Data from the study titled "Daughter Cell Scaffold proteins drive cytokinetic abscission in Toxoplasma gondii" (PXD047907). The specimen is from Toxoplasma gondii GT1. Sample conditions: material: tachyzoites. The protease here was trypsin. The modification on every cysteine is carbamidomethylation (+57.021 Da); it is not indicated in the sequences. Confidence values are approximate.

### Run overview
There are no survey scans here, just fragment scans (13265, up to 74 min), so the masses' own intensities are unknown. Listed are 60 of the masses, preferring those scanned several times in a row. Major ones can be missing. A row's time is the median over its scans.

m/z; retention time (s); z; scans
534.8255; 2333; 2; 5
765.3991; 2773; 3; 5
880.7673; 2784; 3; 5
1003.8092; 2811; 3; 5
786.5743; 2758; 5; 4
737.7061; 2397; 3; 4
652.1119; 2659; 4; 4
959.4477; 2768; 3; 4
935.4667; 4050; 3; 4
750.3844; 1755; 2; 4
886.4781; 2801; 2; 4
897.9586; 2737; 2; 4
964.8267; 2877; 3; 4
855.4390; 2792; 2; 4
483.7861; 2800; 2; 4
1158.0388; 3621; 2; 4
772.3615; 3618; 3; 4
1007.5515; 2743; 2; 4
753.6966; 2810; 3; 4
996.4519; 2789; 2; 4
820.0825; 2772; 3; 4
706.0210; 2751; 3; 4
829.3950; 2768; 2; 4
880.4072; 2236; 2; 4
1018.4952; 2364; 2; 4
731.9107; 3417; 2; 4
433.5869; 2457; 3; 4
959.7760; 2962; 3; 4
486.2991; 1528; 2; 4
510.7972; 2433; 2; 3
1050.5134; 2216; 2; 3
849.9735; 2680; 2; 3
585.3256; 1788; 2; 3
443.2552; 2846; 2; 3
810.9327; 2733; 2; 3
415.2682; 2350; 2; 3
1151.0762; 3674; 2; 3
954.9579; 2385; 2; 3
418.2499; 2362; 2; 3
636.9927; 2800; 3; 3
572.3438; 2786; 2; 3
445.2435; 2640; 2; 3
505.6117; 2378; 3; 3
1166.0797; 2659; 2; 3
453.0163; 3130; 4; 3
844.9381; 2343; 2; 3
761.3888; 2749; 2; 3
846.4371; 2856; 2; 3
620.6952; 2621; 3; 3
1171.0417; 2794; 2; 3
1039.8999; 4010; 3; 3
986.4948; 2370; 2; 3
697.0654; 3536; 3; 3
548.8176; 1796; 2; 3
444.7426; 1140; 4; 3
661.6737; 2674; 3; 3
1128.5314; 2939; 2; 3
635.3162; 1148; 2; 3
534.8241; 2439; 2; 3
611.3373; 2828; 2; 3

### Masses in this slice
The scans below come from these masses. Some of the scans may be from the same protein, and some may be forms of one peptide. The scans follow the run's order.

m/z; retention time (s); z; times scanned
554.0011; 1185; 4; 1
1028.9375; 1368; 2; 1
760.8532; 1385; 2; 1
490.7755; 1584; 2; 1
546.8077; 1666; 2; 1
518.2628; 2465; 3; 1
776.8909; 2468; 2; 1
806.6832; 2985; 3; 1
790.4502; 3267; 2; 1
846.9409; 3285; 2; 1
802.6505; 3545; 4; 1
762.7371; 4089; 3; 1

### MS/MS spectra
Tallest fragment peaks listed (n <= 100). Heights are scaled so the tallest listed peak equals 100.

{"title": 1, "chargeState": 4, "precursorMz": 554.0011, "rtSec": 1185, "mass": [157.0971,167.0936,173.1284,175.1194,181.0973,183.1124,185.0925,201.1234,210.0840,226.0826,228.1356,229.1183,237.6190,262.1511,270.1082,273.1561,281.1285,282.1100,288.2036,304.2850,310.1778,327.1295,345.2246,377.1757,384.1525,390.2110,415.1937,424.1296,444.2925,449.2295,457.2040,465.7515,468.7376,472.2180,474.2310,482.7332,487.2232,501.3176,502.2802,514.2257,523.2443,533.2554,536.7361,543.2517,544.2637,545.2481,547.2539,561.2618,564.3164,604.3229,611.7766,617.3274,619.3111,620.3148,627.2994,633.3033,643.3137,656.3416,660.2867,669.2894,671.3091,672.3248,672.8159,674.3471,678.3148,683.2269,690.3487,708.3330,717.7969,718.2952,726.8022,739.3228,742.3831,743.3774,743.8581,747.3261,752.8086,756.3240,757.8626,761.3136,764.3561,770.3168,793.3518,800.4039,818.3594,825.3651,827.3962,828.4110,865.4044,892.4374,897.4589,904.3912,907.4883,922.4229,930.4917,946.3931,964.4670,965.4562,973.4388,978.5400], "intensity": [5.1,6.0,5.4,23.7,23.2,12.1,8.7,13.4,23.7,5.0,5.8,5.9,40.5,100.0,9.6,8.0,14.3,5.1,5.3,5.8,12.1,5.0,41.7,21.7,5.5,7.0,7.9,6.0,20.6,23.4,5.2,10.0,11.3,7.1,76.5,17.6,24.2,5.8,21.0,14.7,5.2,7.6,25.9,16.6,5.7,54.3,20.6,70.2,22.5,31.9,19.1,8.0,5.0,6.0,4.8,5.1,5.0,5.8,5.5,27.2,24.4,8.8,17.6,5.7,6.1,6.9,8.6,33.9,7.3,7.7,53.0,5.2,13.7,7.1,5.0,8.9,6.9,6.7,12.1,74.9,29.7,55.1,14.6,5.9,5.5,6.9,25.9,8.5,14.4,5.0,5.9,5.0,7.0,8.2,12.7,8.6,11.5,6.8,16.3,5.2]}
Labelled peaks: 175.1194 = y1; 262.1511 = y2; 377.1757 = y3; 474.2310 = y4; 237.6190 = y4++; 561.2618 = y5; 674.3471 = y6; 415.1937 = b3; 472.2180 = b4; 543.2517 = b5; 671.3091 = b6; 827.3962 = b8; 964.4670 = b9; 482.7332 = b9++; 547.2539 = b10++; 611.7766 = b11++; 669.2894 = b12++; 726.8022 = b13++; 770.3168 = b14++; 457.2040 = y4-NH3; 656.3416 = y6-H2O; 660.2867 = b12-H2O++; 717.7969 = b13-H2O++; 718.2952 = b13-NH3++; 761.3136 = b14-H2O++; 643.3137 = a6; 157.0971 = internal VG; 173.1284 = internal SL-CO; 183.1124 = internal SL-H2O; 185.0925 = internal SP; 201.1234 = internal SL; 228.1356 = internal QV
Proposed peptide: REEGAQVGHEEDDSLSPDSR 0.99
Source protein: Eukaryotic translation initiation factor 3 subunit L (TGGT1_273460, A0A125YVE2)

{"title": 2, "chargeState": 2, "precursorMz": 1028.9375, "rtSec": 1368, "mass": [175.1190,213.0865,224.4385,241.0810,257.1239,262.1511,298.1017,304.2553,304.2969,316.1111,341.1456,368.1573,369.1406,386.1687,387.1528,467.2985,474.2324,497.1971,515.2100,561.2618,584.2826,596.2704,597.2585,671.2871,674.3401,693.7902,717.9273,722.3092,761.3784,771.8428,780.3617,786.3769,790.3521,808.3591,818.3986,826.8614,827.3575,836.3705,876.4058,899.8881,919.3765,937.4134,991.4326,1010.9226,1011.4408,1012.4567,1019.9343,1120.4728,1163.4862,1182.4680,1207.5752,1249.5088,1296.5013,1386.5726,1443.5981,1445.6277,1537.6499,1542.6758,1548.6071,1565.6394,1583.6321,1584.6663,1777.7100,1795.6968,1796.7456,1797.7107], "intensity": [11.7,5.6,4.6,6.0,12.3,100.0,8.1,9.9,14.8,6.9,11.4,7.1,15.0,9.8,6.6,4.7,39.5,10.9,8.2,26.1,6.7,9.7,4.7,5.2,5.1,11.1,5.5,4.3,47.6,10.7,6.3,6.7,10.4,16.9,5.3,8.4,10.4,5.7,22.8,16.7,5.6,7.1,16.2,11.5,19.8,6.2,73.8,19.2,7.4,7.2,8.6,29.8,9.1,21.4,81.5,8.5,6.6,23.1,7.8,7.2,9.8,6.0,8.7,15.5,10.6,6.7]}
Against scan 1, the neutral mass is about 156.11 Da lighter. Recurring here: that scan's y1, y2, y4, y5 and y6. Moved by the same mass: scan 1's b4 to 316.1111 (b3 here), b8 to 671.2871 (b7 here), b9 to 808.3591 (b8 here).
Labelled peaks: 175.1190 = y1; 262.1511 = y2; 474.2324 = y4; 561.2618 = y5; 674.3401 = y6; 761.3784 = y7; 876.4058 = y8; 991.4326 = y9; 1120.4728 = y10; 1249.5088 = y11; 1386.5726 = y12; 693.7902 = y12++; 1443.5981 = y13; 722.3092 = y13++; 1542.6758 = y14; 771.8428 = y14++; 899.8881 = y17++; 316.1111 = b3; 387.1528 = b4; 515.2100 = b5; 671.2871 = b7; 808.3591 = b8; 937.4134 = b9; 1296.5013 = b12; 1583.6321 = b15; 1795.6968 = b17; 826.8614 = y15-H2O++; 827.3575 = y15-NH3++; 241.0810 = b2-H2O; 298.1017 = b3-H2O; 369.1406 = b4-H2O; 497.1971 = b5-H2O; 596.2704 = b6-H2O; 597.2585 = b6-NH3; 790.3521 = b8-H2O; 919.3765 = b9-H2O; 1565.6394 = b15-H2O; 1777.7100 = b17-H2O; 780.3617 = a8; 1019.9343 = precursor-H2O++; 213.0865 = internal PD; 257.1239 = internal GAQ; 386.1687 = internal EGAQ
Proposed peptide: EEGAQVGHEEDDSLSPDSR 0.99
Source protein: Eukaryotic translation initiation factor 3 subunit L (TGGT1_273460, A0A125YVE2)

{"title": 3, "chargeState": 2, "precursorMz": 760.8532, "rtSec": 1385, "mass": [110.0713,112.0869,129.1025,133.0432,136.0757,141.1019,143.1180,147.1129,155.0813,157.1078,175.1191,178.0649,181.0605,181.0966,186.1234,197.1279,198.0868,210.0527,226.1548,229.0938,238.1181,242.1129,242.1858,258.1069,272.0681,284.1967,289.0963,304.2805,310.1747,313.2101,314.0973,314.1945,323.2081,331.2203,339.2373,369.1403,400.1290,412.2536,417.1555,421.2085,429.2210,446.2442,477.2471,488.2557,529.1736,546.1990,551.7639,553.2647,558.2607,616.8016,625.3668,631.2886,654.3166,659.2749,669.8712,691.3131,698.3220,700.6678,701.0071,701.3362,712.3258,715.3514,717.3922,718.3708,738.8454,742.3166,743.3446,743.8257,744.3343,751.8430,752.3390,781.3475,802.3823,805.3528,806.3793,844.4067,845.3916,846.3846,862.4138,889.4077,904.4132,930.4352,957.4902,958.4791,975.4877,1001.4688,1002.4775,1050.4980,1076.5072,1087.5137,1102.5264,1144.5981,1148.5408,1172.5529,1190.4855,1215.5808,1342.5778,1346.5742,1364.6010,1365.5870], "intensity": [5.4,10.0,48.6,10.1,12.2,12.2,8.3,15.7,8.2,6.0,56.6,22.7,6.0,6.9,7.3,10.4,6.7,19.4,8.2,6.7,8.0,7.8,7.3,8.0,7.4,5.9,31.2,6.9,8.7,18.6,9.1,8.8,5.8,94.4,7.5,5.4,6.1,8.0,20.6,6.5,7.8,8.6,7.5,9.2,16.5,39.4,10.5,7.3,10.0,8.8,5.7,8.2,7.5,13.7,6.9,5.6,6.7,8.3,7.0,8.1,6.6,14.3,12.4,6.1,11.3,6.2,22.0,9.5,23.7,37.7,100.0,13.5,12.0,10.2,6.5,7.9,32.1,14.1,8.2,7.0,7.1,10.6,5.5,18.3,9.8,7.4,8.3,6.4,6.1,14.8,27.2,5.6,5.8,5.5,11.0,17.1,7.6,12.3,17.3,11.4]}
Labelled peaks: 175.1191 = y1; 331.2203 = y2; 446.2442 = y3; 862.4138 = y6; 975.4877 = y7; 488.2557 = y7++; 616.8016 = y9++; 289.0963 = b2; 417.1555 = b3; 546.1990 = b4; 659.2749 = b5; 1190.4855 = b9; 1346.5742 = b10; 157.1078 = y1-H2O; 313.2101 = y2-H2O; 314.1945 = y2-NH3; 429.2210 = y3-NH3; 558.2607 = y4-NH3; 743.3446 = y5-H2O; 744.3343 = y5-NH3; 844.4067 = y6-H2O; 845.3916 = y6-NH3; 957.4902 = y7-H2O; 958.4791 = y7-NH3; 1087.5137 = y8-NH3; 1215.5808 = y9-NH3; 272.0681 = b2-NH3; 400.1290 = b3-NH3; 529.1736 = b4-NH3; 742.3166 = b6-H2O; 133.0432 = a1; 631.2886 = a5; 751.8430 = precursor-H2O++; 752.3390 = precursor-NH3++; 258.1069 = internal QE; 112.0869 = immonium R-NH3
Proposed peptide: CQQEITWEDRR 0.99
Source protein: Eukaryotic translation initiation factor 3 subunit L (TGGT1_273460, A0A125YVE2)

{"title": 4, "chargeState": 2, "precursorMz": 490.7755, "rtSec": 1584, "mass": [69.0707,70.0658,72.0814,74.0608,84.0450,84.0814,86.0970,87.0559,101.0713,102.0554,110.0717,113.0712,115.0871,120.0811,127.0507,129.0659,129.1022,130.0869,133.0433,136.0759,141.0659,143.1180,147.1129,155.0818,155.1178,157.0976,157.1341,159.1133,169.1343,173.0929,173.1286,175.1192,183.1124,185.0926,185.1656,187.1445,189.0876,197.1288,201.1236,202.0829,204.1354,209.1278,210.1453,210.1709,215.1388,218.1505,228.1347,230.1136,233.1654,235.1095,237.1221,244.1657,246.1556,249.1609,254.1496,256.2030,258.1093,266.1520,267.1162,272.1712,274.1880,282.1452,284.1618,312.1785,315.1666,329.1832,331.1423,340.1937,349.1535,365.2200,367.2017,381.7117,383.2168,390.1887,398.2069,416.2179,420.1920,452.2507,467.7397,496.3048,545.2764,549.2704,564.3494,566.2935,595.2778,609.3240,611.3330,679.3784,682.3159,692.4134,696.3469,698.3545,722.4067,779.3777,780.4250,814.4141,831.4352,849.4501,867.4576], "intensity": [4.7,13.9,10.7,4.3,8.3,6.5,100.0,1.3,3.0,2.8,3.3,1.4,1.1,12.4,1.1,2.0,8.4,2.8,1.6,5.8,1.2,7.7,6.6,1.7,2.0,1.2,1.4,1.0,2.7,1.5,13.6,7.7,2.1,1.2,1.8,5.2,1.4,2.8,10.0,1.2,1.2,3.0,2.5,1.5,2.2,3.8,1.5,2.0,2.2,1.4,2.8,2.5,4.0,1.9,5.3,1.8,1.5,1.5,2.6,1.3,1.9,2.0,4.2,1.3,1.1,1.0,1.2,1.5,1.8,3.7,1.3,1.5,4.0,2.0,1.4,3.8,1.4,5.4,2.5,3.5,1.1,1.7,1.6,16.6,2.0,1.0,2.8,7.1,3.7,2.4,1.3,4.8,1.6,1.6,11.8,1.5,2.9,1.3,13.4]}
Labelled peaks: 147.1129 = y1; 218.1505 = y2; 365.2200 = y3; 452.2507 = y4; 566.2935 = y5; 679.3784 = y6; 340.1937 = y6++; 780.4250 = y7; 867.4576 = y8; 201.1236 = b2; 129.1022 = y1-H2O; 130.0869 = y1-NH3; 549.2704 = y5-NH3; 381.7117 = y7-H2O++; 849.4501 = y8-H2O; 183.1124 = b2-H2O; 284.1618 = b3-H2O; 173.1286 = a2; 187.1445 = internal TI-CO; 189.0876 = internal ST; 197.1288 = internal TI-H2O; 202.0829 = internal NS; 215.1388 = internal TI; 228.1347 = internal IN; 235.1095 = internal SF; 315.1666 = internal INS; 329.1832 = internal TIN; 331.1423 = internal NSF-H2O; 349.1535 = internal NSF; 416.2179 = internal STIN; 74.0608 = immonium T; 84.0814 = immonium K-NH3; 86.0970 = immonium L/I; 87.0559 = immonium N; 120.0811 = immonium F
Proposed peptide: ISTINSFAK 0.99
Source protein: Eukaryotic translation initiation factor 3 subunit L (TGGT1_273460, A0A125YVE2)

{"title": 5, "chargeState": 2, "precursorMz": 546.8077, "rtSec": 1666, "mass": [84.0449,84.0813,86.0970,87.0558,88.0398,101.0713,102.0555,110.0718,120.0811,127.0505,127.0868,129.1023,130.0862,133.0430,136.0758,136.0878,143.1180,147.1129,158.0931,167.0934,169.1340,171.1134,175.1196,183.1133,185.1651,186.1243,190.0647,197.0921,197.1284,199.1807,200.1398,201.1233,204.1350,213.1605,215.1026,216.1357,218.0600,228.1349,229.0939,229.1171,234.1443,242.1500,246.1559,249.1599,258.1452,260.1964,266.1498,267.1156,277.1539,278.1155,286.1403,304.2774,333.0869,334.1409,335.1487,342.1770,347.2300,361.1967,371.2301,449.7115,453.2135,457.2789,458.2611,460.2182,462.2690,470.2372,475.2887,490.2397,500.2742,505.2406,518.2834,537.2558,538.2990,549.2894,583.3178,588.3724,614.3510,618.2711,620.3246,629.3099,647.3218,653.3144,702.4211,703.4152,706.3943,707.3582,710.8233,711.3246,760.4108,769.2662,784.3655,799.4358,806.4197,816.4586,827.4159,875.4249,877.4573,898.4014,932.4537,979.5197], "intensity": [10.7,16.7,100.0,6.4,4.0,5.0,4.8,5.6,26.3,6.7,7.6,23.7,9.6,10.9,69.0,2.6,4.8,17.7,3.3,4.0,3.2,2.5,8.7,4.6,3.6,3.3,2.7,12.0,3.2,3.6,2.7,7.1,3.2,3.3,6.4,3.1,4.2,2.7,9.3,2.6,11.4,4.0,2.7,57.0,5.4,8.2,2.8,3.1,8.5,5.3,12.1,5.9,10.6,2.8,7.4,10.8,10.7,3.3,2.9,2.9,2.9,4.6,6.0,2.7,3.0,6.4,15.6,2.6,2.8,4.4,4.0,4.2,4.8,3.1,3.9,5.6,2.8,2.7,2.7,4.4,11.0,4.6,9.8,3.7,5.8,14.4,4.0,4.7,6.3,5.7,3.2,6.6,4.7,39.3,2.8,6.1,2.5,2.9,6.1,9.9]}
Labelled peaks: 147.1129 = y1; 234.1443 = y2; 347.2300 = y3; 475.2887 = y4; 588.3724 = y5; 702.4211 = y6; 816.4586 = y7; 979.5197 = y8; 277.1539 = b2; 505.2406 = b4; 129.1023 = y1-H2O; 130.0862 = y1-NH3; 216.1357 = y2-H2O; 457.2789 = y4-H2O; 458.2611 = y4-NH3; 799.4358 = y7-NH3; 249.1599 = a2; 538.2990 = precursor-NH3++; 183.1133 = internal LS-H2O; 200.1398 = internal NI-CO; 201.1233 = internal LS; 228.1349 = internal NI; 229.0939 = internal NN; 242.1500 = internal IQ; 278.1155 = internal YN; 342.1770 = internal NNI; 470.2372 = internal NNIQ; 84.0449 = immonium Q-NH3; 84.0813 = immonium K-NH3; 86.0970 = immonium L/I; 87.0558 = immonium N; 101.0713 = immonium Q; 136.0758 = immonium Y
Proposed peptide: LYNNIQLSK 0.99
Source protein: Eukaryotic translation initiation factor 3 subunit L (TGGT1_273460, A0A125YVE2)

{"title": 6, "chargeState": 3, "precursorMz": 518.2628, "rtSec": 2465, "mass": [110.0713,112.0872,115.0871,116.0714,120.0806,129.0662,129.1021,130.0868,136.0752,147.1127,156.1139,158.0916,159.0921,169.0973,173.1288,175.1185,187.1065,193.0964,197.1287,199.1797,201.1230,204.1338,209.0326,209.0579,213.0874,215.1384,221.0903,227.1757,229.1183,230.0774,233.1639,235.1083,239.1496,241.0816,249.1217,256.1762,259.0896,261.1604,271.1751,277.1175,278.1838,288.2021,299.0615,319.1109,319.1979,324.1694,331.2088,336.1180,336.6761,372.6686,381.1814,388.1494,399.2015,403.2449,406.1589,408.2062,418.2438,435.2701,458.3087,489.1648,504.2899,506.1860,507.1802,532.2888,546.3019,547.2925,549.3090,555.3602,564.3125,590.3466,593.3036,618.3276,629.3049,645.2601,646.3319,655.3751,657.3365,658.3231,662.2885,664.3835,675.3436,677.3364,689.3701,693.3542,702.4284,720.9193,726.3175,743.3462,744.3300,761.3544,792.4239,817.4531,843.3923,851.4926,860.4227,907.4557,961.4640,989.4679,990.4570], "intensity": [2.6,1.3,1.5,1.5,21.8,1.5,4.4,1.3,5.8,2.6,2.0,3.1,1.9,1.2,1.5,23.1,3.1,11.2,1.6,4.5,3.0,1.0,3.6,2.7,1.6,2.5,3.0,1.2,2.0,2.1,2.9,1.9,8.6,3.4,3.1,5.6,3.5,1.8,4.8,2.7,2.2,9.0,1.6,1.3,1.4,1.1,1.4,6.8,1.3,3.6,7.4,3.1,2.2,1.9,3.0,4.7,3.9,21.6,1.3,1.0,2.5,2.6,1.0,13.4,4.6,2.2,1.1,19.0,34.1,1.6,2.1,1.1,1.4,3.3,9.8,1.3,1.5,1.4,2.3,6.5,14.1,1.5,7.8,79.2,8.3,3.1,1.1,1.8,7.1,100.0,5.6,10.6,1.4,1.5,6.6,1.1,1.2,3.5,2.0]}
Labelled peaks: 175.1185 = y1; 288.2021 = y2; 435.2701 = y3; 564.3125 = y4; 693.3542 = y5; 792.4239 = y6; 907.4557 = y7; 256.1762 = b2; 403.2449 = b3; 532.2888 = b4; 646.3319 = b5; 761.3544 = b6; 381.1814 = b6++; 860.4227 = b7; 989.4679 = b8; 158.0916 = y1-NH3; 271.1751 = y2-NH3; 418.2438 = y3-NH3; 546.3019 = y4-H2O; 675.3436 = y5-H2O; 239.1496 = b2-NH3; 120.0806 = b2-NH3++; 629.3049 = b5-NH3; 743.3462 = b6-H2O; 744.3300 = b6-NH3; 372.6686 = b6-NH3++; 843.3923 = b7-NH3; 504.2899 = a4; 201.1230 = internal VE-CO; 229.1183 = internal VE; 230.0774 = internal ND; 233.1639 = internal FL-CO; 241.0816 = internal EE-H2O; 249.1217 = internal FE-CO; 259.0896 = internal EE; 261.1604 = internal FL; 277.1175 = internal FE; 388.1494 = internal EEF-H2O; 406.1589 = internal EEF; 506.1860 = internal FEND; 112.0872 = immonium R-NH3
Proposed peptide: VRFENDVEEFLR 0.99
Source protein: Eukaryotic translation initiation factor 3 subunit L (TGGT1_273460, A0A125YVE2)

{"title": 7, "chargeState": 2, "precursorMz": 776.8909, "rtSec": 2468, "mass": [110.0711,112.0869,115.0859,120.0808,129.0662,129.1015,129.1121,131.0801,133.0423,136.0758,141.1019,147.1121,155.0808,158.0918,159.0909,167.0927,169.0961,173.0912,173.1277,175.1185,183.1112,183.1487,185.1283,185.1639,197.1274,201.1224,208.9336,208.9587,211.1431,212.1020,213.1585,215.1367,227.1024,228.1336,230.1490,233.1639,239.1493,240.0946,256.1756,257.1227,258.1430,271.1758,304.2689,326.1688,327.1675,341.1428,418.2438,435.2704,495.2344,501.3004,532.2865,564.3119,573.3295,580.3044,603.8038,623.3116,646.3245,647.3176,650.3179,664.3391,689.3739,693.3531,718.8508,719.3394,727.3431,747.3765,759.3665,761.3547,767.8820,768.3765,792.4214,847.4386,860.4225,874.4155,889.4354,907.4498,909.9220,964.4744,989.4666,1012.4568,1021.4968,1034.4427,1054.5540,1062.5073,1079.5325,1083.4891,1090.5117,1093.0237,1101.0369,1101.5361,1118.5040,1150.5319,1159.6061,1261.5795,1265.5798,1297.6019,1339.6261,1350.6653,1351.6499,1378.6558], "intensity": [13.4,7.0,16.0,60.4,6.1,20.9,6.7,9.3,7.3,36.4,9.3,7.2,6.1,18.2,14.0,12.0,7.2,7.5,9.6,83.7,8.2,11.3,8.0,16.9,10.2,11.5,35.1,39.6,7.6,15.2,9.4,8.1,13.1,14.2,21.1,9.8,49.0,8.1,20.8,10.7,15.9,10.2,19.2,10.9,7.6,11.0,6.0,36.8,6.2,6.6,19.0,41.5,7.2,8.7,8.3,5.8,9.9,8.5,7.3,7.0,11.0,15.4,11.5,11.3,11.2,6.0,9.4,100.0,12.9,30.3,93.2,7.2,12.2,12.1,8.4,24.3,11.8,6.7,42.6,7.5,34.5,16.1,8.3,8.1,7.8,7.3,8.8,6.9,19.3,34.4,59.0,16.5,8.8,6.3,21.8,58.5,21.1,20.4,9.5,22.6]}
The same neutral mass as scan 6, at another charge and at about the same time. Recurring here: that scan's b7, b8, y1, y3, y4, y5, y6 and y7.
Labelled peaks: 175.1185 = y1; 435.2704 = y3; 564.3119 = y4; 693.3531 = y5; 792.4214 = y6; 907.4498 = y7; 1021.4968 = y8; 1150.5319 = y9; 1297.6019 = y10; 256.1756 = b2; 532.2865 = b4; 646.3245 = b5; 761.3547 = b6; 860.4225 = b7; 989.4666 = b8; 495.2344 = b8++; 1118.5040 = b9; 1265.5798 = b10; 1378.6558 = b11; 158.0918 = y1-NH3; 271.1758 = y2-NH3; 418.2438 = y3-NH3; 889.4354 = y7-H2O; 239.1493 = b2-NH3; 1090.5117 = a9; 1350.6653 = a11; 767.8820 = precursor-H2O++; 768.3765 = precursor-NH3++; 112.0869 = immonium R-NH3; 120.0808 = immonium F; 129.1121 = immonium R
Proposed peptide: VRFENDVEEFLR 0.99
Source protein: Eukaryotic translation initiation factor 3 subunit L (TGGT1_273460, A0A125YVE2)

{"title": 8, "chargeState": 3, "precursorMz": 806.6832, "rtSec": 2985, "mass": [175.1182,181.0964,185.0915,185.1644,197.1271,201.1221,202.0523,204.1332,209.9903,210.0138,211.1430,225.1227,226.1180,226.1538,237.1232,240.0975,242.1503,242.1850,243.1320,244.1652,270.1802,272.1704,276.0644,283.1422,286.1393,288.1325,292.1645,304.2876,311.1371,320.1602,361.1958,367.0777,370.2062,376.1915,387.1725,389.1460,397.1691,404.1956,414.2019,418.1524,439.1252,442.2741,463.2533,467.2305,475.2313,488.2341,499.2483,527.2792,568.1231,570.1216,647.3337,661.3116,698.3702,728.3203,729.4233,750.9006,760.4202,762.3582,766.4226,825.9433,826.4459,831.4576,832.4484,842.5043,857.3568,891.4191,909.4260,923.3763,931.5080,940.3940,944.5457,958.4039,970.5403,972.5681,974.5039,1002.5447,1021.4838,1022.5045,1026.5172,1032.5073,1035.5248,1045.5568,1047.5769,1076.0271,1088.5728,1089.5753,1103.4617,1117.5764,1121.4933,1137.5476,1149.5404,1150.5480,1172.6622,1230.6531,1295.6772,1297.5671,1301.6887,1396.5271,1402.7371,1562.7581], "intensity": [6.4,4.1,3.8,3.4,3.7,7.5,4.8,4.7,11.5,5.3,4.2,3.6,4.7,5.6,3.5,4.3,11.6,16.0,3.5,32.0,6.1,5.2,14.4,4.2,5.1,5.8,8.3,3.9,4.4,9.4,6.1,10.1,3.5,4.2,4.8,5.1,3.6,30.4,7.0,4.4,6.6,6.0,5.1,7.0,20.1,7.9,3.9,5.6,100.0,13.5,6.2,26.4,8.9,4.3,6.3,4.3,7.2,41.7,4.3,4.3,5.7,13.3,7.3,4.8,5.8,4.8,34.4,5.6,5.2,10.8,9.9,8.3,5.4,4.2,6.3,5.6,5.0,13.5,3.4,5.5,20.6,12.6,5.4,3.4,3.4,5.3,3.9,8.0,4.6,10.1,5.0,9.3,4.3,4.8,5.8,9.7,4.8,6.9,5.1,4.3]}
Labelled peaks: 244.1652 = y2; 404.1956 = y3; 475.2313 = y4; 661.3116 = y5; 762.3582 = y6; 909.4260 = y7; 1022.5045 = y8; 1137.5476 = y9; 1297.5671 = y10; 242.1503 = b2; 370.2062 = b3; 499.2483 = b4; 728.3203 = b6; 857.3568 = b7; 958.4039 = b8; 1396.5271 = b11; 226.1538 = y2-H2O; 387.1725 = y3-NH3; 891.4191 = y7-H2O; 225.1227 = b2-NH3; 940.3940 = b8-H2O; 1103.4617 = b9-H2O; 389.1460 = internal CDL; 418.1524 = internal WAC; 439.1252 = internal YCD
Proposed peptide: LQQENDETYCDLFTWACPK 0.99
Source protein: Eukaryotic translation initiation factor 3 subunit L (TGGT1_273460, A0A125YVE2)

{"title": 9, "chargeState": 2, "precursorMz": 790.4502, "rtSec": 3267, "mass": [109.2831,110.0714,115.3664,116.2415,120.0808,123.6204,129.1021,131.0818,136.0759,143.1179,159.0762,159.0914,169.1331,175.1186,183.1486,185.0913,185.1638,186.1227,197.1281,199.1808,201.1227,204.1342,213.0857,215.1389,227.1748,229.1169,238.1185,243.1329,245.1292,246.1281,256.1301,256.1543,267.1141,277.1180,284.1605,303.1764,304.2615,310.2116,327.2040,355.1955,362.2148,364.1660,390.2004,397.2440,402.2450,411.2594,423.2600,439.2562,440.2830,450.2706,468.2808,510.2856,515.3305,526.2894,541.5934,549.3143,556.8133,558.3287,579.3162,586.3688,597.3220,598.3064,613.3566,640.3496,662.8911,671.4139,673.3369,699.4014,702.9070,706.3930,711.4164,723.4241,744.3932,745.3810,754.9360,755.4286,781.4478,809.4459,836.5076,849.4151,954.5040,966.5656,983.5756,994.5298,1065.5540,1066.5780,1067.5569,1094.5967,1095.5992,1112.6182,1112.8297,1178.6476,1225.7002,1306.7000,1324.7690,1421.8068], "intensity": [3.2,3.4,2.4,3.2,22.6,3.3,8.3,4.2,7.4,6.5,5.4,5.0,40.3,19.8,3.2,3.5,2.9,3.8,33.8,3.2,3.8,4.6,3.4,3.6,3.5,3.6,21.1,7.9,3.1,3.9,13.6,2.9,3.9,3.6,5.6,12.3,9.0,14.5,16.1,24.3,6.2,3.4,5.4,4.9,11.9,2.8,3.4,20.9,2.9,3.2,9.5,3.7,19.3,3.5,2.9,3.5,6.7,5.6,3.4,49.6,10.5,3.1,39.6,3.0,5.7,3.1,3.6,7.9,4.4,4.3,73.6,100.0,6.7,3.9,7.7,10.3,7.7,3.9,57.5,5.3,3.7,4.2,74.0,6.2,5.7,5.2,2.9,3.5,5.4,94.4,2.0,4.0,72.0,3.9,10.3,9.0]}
Labelled peaks: 175.1186 = y1; 303.1764 = y2; 402.2450 = y3; 515.3305 = y4; 586.3688 = y5; 723.4241 = y6; 836.5076 = y7; 983.5756 = y8; 1112.6182 = y9; 556.8133 = y9++; 1225.7002 = y10; 613.3566 = y10++; 1324.7690 = y11; 662.8911 = y11++; 1421.8068 = y12; 711.4164 = y12++; 754.9360 = y13++; 159.0762 = b2; 256.1301 = b3; 355.1955 = b4; 468.2808 = b5; 597.3220 = b6; 744.3932 = b7; 994.5298 = b9; 1178.6476 = b11; 706.3930 = y6-NH3; 1094.5967 = y9-H2O; 1095.5992 = y9-NH3; 702.9070 = y12-NH3++; 238.1185 = b3-H2O; 450.2706 = b5-H2O; 579.3162 = b6-H2O; 131.0818 = a2; 327.2040 = a4; 440.2830 = a5; 781.4478 = precursor-H2O++; 169.1331 = internal PV-CO; 185.0913 = internal SP; 197.1281 = internal PV; 215.1389 = internal LE-CO; 243.1329 = internal LE; 277.1180 = internal EF; 284.1605 = internal SPV; 310.2116 = internal PVL; 390.2004 = internal LEF; 397.2440 = internal SPVL; 439.2562 = internal PVLE; 699.4014 = internal PVLEFL; 110.0714 = immonium H; 120.0808 = immonium F
Proposed peptide: ASPVLEFLHALVQR 0.99
Source protein: Eukaryotic translation initiation factor 3 subunit L (TGGT1_273460, A0A125YVE2)

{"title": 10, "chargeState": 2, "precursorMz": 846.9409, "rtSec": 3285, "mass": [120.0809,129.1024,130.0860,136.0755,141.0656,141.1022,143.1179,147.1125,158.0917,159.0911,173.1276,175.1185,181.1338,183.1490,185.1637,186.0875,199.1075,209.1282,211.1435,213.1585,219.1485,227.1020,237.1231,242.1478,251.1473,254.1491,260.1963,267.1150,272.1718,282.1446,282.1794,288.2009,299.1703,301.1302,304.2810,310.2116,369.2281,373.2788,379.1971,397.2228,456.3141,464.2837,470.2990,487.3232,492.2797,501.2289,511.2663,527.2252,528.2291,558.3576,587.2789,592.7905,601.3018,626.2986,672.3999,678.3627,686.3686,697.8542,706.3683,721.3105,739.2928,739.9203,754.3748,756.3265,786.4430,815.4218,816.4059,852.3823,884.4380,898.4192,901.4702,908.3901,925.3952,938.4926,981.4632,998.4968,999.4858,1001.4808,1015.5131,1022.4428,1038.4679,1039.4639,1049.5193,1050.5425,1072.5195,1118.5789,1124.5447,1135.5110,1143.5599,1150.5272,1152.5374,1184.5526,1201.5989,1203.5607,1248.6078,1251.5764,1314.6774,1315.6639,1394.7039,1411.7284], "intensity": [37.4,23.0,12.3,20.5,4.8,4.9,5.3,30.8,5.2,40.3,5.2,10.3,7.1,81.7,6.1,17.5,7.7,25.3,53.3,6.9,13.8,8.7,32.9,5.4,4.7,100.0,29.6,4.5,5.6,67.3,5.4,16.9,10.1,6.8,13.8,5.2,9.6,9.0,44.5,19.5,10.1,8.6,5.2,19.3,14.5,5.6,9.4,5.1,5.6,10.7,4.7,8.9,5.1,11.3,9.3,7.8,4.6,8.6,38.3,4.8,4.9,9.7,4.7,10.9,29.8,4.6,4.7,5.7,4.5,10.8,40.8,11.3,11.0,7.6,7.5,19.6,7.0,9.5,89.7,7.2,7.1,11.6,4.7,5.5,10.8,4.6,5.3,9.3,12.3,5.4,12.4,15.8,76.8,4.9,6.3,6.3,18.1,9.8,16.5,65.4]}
Labelled peaks: nothing assigned
Proposed peptide: no reliable match

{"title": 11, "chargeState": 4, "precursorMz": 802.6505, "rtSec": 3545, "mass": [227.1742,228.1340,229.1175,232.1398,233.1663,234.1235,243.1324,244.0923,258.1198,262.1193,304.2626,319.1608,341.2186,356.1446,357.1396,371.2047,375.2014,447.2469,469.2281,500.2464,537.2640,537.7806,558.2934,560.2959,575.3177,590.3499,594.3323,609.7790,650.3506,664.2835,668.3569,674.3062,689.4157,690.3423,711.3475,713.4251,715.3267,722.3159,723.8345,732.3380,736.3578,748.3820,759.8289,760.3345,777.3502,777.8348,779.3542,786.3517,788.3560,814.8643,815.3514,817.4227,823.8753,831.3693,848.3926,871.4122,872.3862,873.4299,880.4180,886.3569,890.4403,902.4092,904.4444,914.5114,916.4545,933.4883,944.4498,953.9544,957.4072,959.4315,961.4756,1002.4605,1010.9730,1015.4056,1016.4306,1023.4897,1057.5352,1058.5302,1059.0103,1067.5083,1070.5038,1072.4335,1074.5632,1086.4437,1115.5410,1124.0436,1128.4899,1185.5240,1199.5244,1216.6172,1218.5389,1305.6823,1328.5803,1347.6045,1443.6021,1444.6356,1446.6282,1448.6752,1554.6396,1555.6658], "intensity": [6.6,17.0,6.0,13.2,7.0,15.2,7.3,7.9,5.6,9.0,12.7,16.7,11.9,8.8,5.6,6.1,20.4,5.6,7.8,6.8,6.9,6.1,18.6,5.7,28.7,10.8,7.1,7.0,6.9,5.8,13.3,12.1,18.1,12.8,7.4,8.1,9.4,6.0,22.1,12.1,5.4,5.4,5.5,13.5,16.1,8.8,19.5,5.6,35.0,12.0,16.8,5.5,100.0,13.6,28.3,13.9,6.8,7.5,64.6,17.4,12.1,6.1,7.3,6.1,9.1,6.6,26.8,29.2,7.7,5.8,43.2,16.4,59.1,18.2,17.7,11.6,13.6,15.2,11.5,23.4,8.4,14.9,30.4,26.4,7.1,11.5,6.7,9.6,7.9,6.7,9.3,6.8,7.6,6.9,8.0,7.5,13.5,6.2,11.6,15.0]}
Labelled peaks: 319.1608 = y3; 575.3177 = y5; 690.3423 = y6; 902.4092 = y8; 1058.5302 = y9; 1218.5389 = y10; 609.7790 = y10++; 1347.6045 = y11; 674.3062 = y11++; 723.8345 = y12++; 788.3560 = y13++; 823.8753 = y14++; 880.4180 = y15++; 953.9544 = y16++; 1010.9730 = y17++; 1067.5083 = y18++; 1124.0436 = y19++; 371.2047 = b3; 500.2464 = b4; 777.3502 = b6; 848.3926 = b7; 961.4756 = b8; 1074.5632 = b9; 558.2934 = y5-NH3; 715.3267 = y12-NH3++; 779.3542 = y13-H2O++; 814.8643 = y14-H2O++; 815.3514 = y14-NH3++; 871.4122 = y15-H2O++; 1002.4605 = y17-NH3++; 1059.0103 = y18-NH3++; 1115.5410 = y19-NH3++; 760.3345 = b6-NH3; 831.3693 = b7-NH3; 944.4498 = b8-NH3; 1057.5352 = b9-NH3; 227.1742 = internal LL; 228.1340 = internal IN; 229.1175 = internal EV; 234.1235 = internal NF-CO; 244.0923 = internal EN; 262.1193 = internal NF; 341.2186 = internal LIN; 375.2014 = internal INF
Proposed peptide: LAWENYALLINFLAEVECRPDDQKDGK 0.99
Source protein: Eukaryotic translation initiation factor 3 subunit L (TGGT1_273460, A0A125YVE2)

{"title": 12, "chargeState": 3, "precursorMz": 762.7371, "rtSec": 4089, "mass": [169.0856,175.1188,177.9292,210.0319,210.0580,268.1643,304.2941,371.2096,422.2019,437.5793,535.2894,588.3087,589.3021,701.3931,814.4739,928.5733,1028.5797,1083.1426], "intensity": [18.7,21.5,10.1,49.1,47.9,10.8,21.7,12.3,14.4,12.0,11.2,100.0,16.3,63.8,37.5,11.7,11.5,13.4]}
Labelled peaks: nothing assigned
Proposed peptide: no peptide assigned

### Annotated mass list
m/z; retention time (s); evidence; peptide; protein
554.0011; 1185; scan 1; REEGAQVGHEEDDSLSPDSR; Eukaryotic translation initiation factor 3 subunit L (A0A125YVE2)
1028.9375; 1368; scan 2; EEGAQVGHEEDDSLSPDSR; Eukaryotic translation initiation factor 3 subunit L (A0A125YVE2)
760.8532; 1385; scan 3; CQQEITWEDRR; Eukaryotic translation initiation factor 3 subunit L (A0A125YVE2)
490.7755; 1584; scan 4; ISTINSFAK; Eukaryotic translation initiation factor 3 subunit L (A0A125YVE2)
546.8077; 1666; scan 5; LYNNIQLSK; Eukaryotic translation initiation factor 3 subunit L (A0A125YVE2)
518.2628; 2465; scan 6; VRFENDVEEFLR; Eukaryotic translation initiation factor 3 subunit L (A0A125YVE2)
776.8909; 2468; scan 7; VRFENDVEEFLR; Eukaryotic translation initiation factor 3 subunit L (A0A125YVE2)
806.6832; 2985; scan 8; LQQENDETYCDLFTWACPK; Eukaryotic translation initiation factor 3 subunit L (A0A125YVE2)
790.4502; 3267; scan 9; ASPVLEFLHALVQR; Eukaryotic translation initiation factor 3 subunit L (A0A125YVE2)
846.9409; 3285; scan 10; unassigned; -
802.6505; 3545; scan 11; LAWENYALLINFLAEVECRPDDQKDGK; Eukaryotic translation initiation factor 3 subunit L (A0A125YVE2)
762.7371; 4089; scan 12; unassigned; -

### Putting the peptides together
- Scans 1, 2, 3, 4, 5, 6, 7, 8, 9 and 11: 9 peptides of Eukaryotic translation initiation factor 3 subunit L (TGGT1_273460, A0A125YVE2). These scans cover residues 18-37, 68-79, 150-187, 244-257, 417-435 and 478-495 of its 639 residues.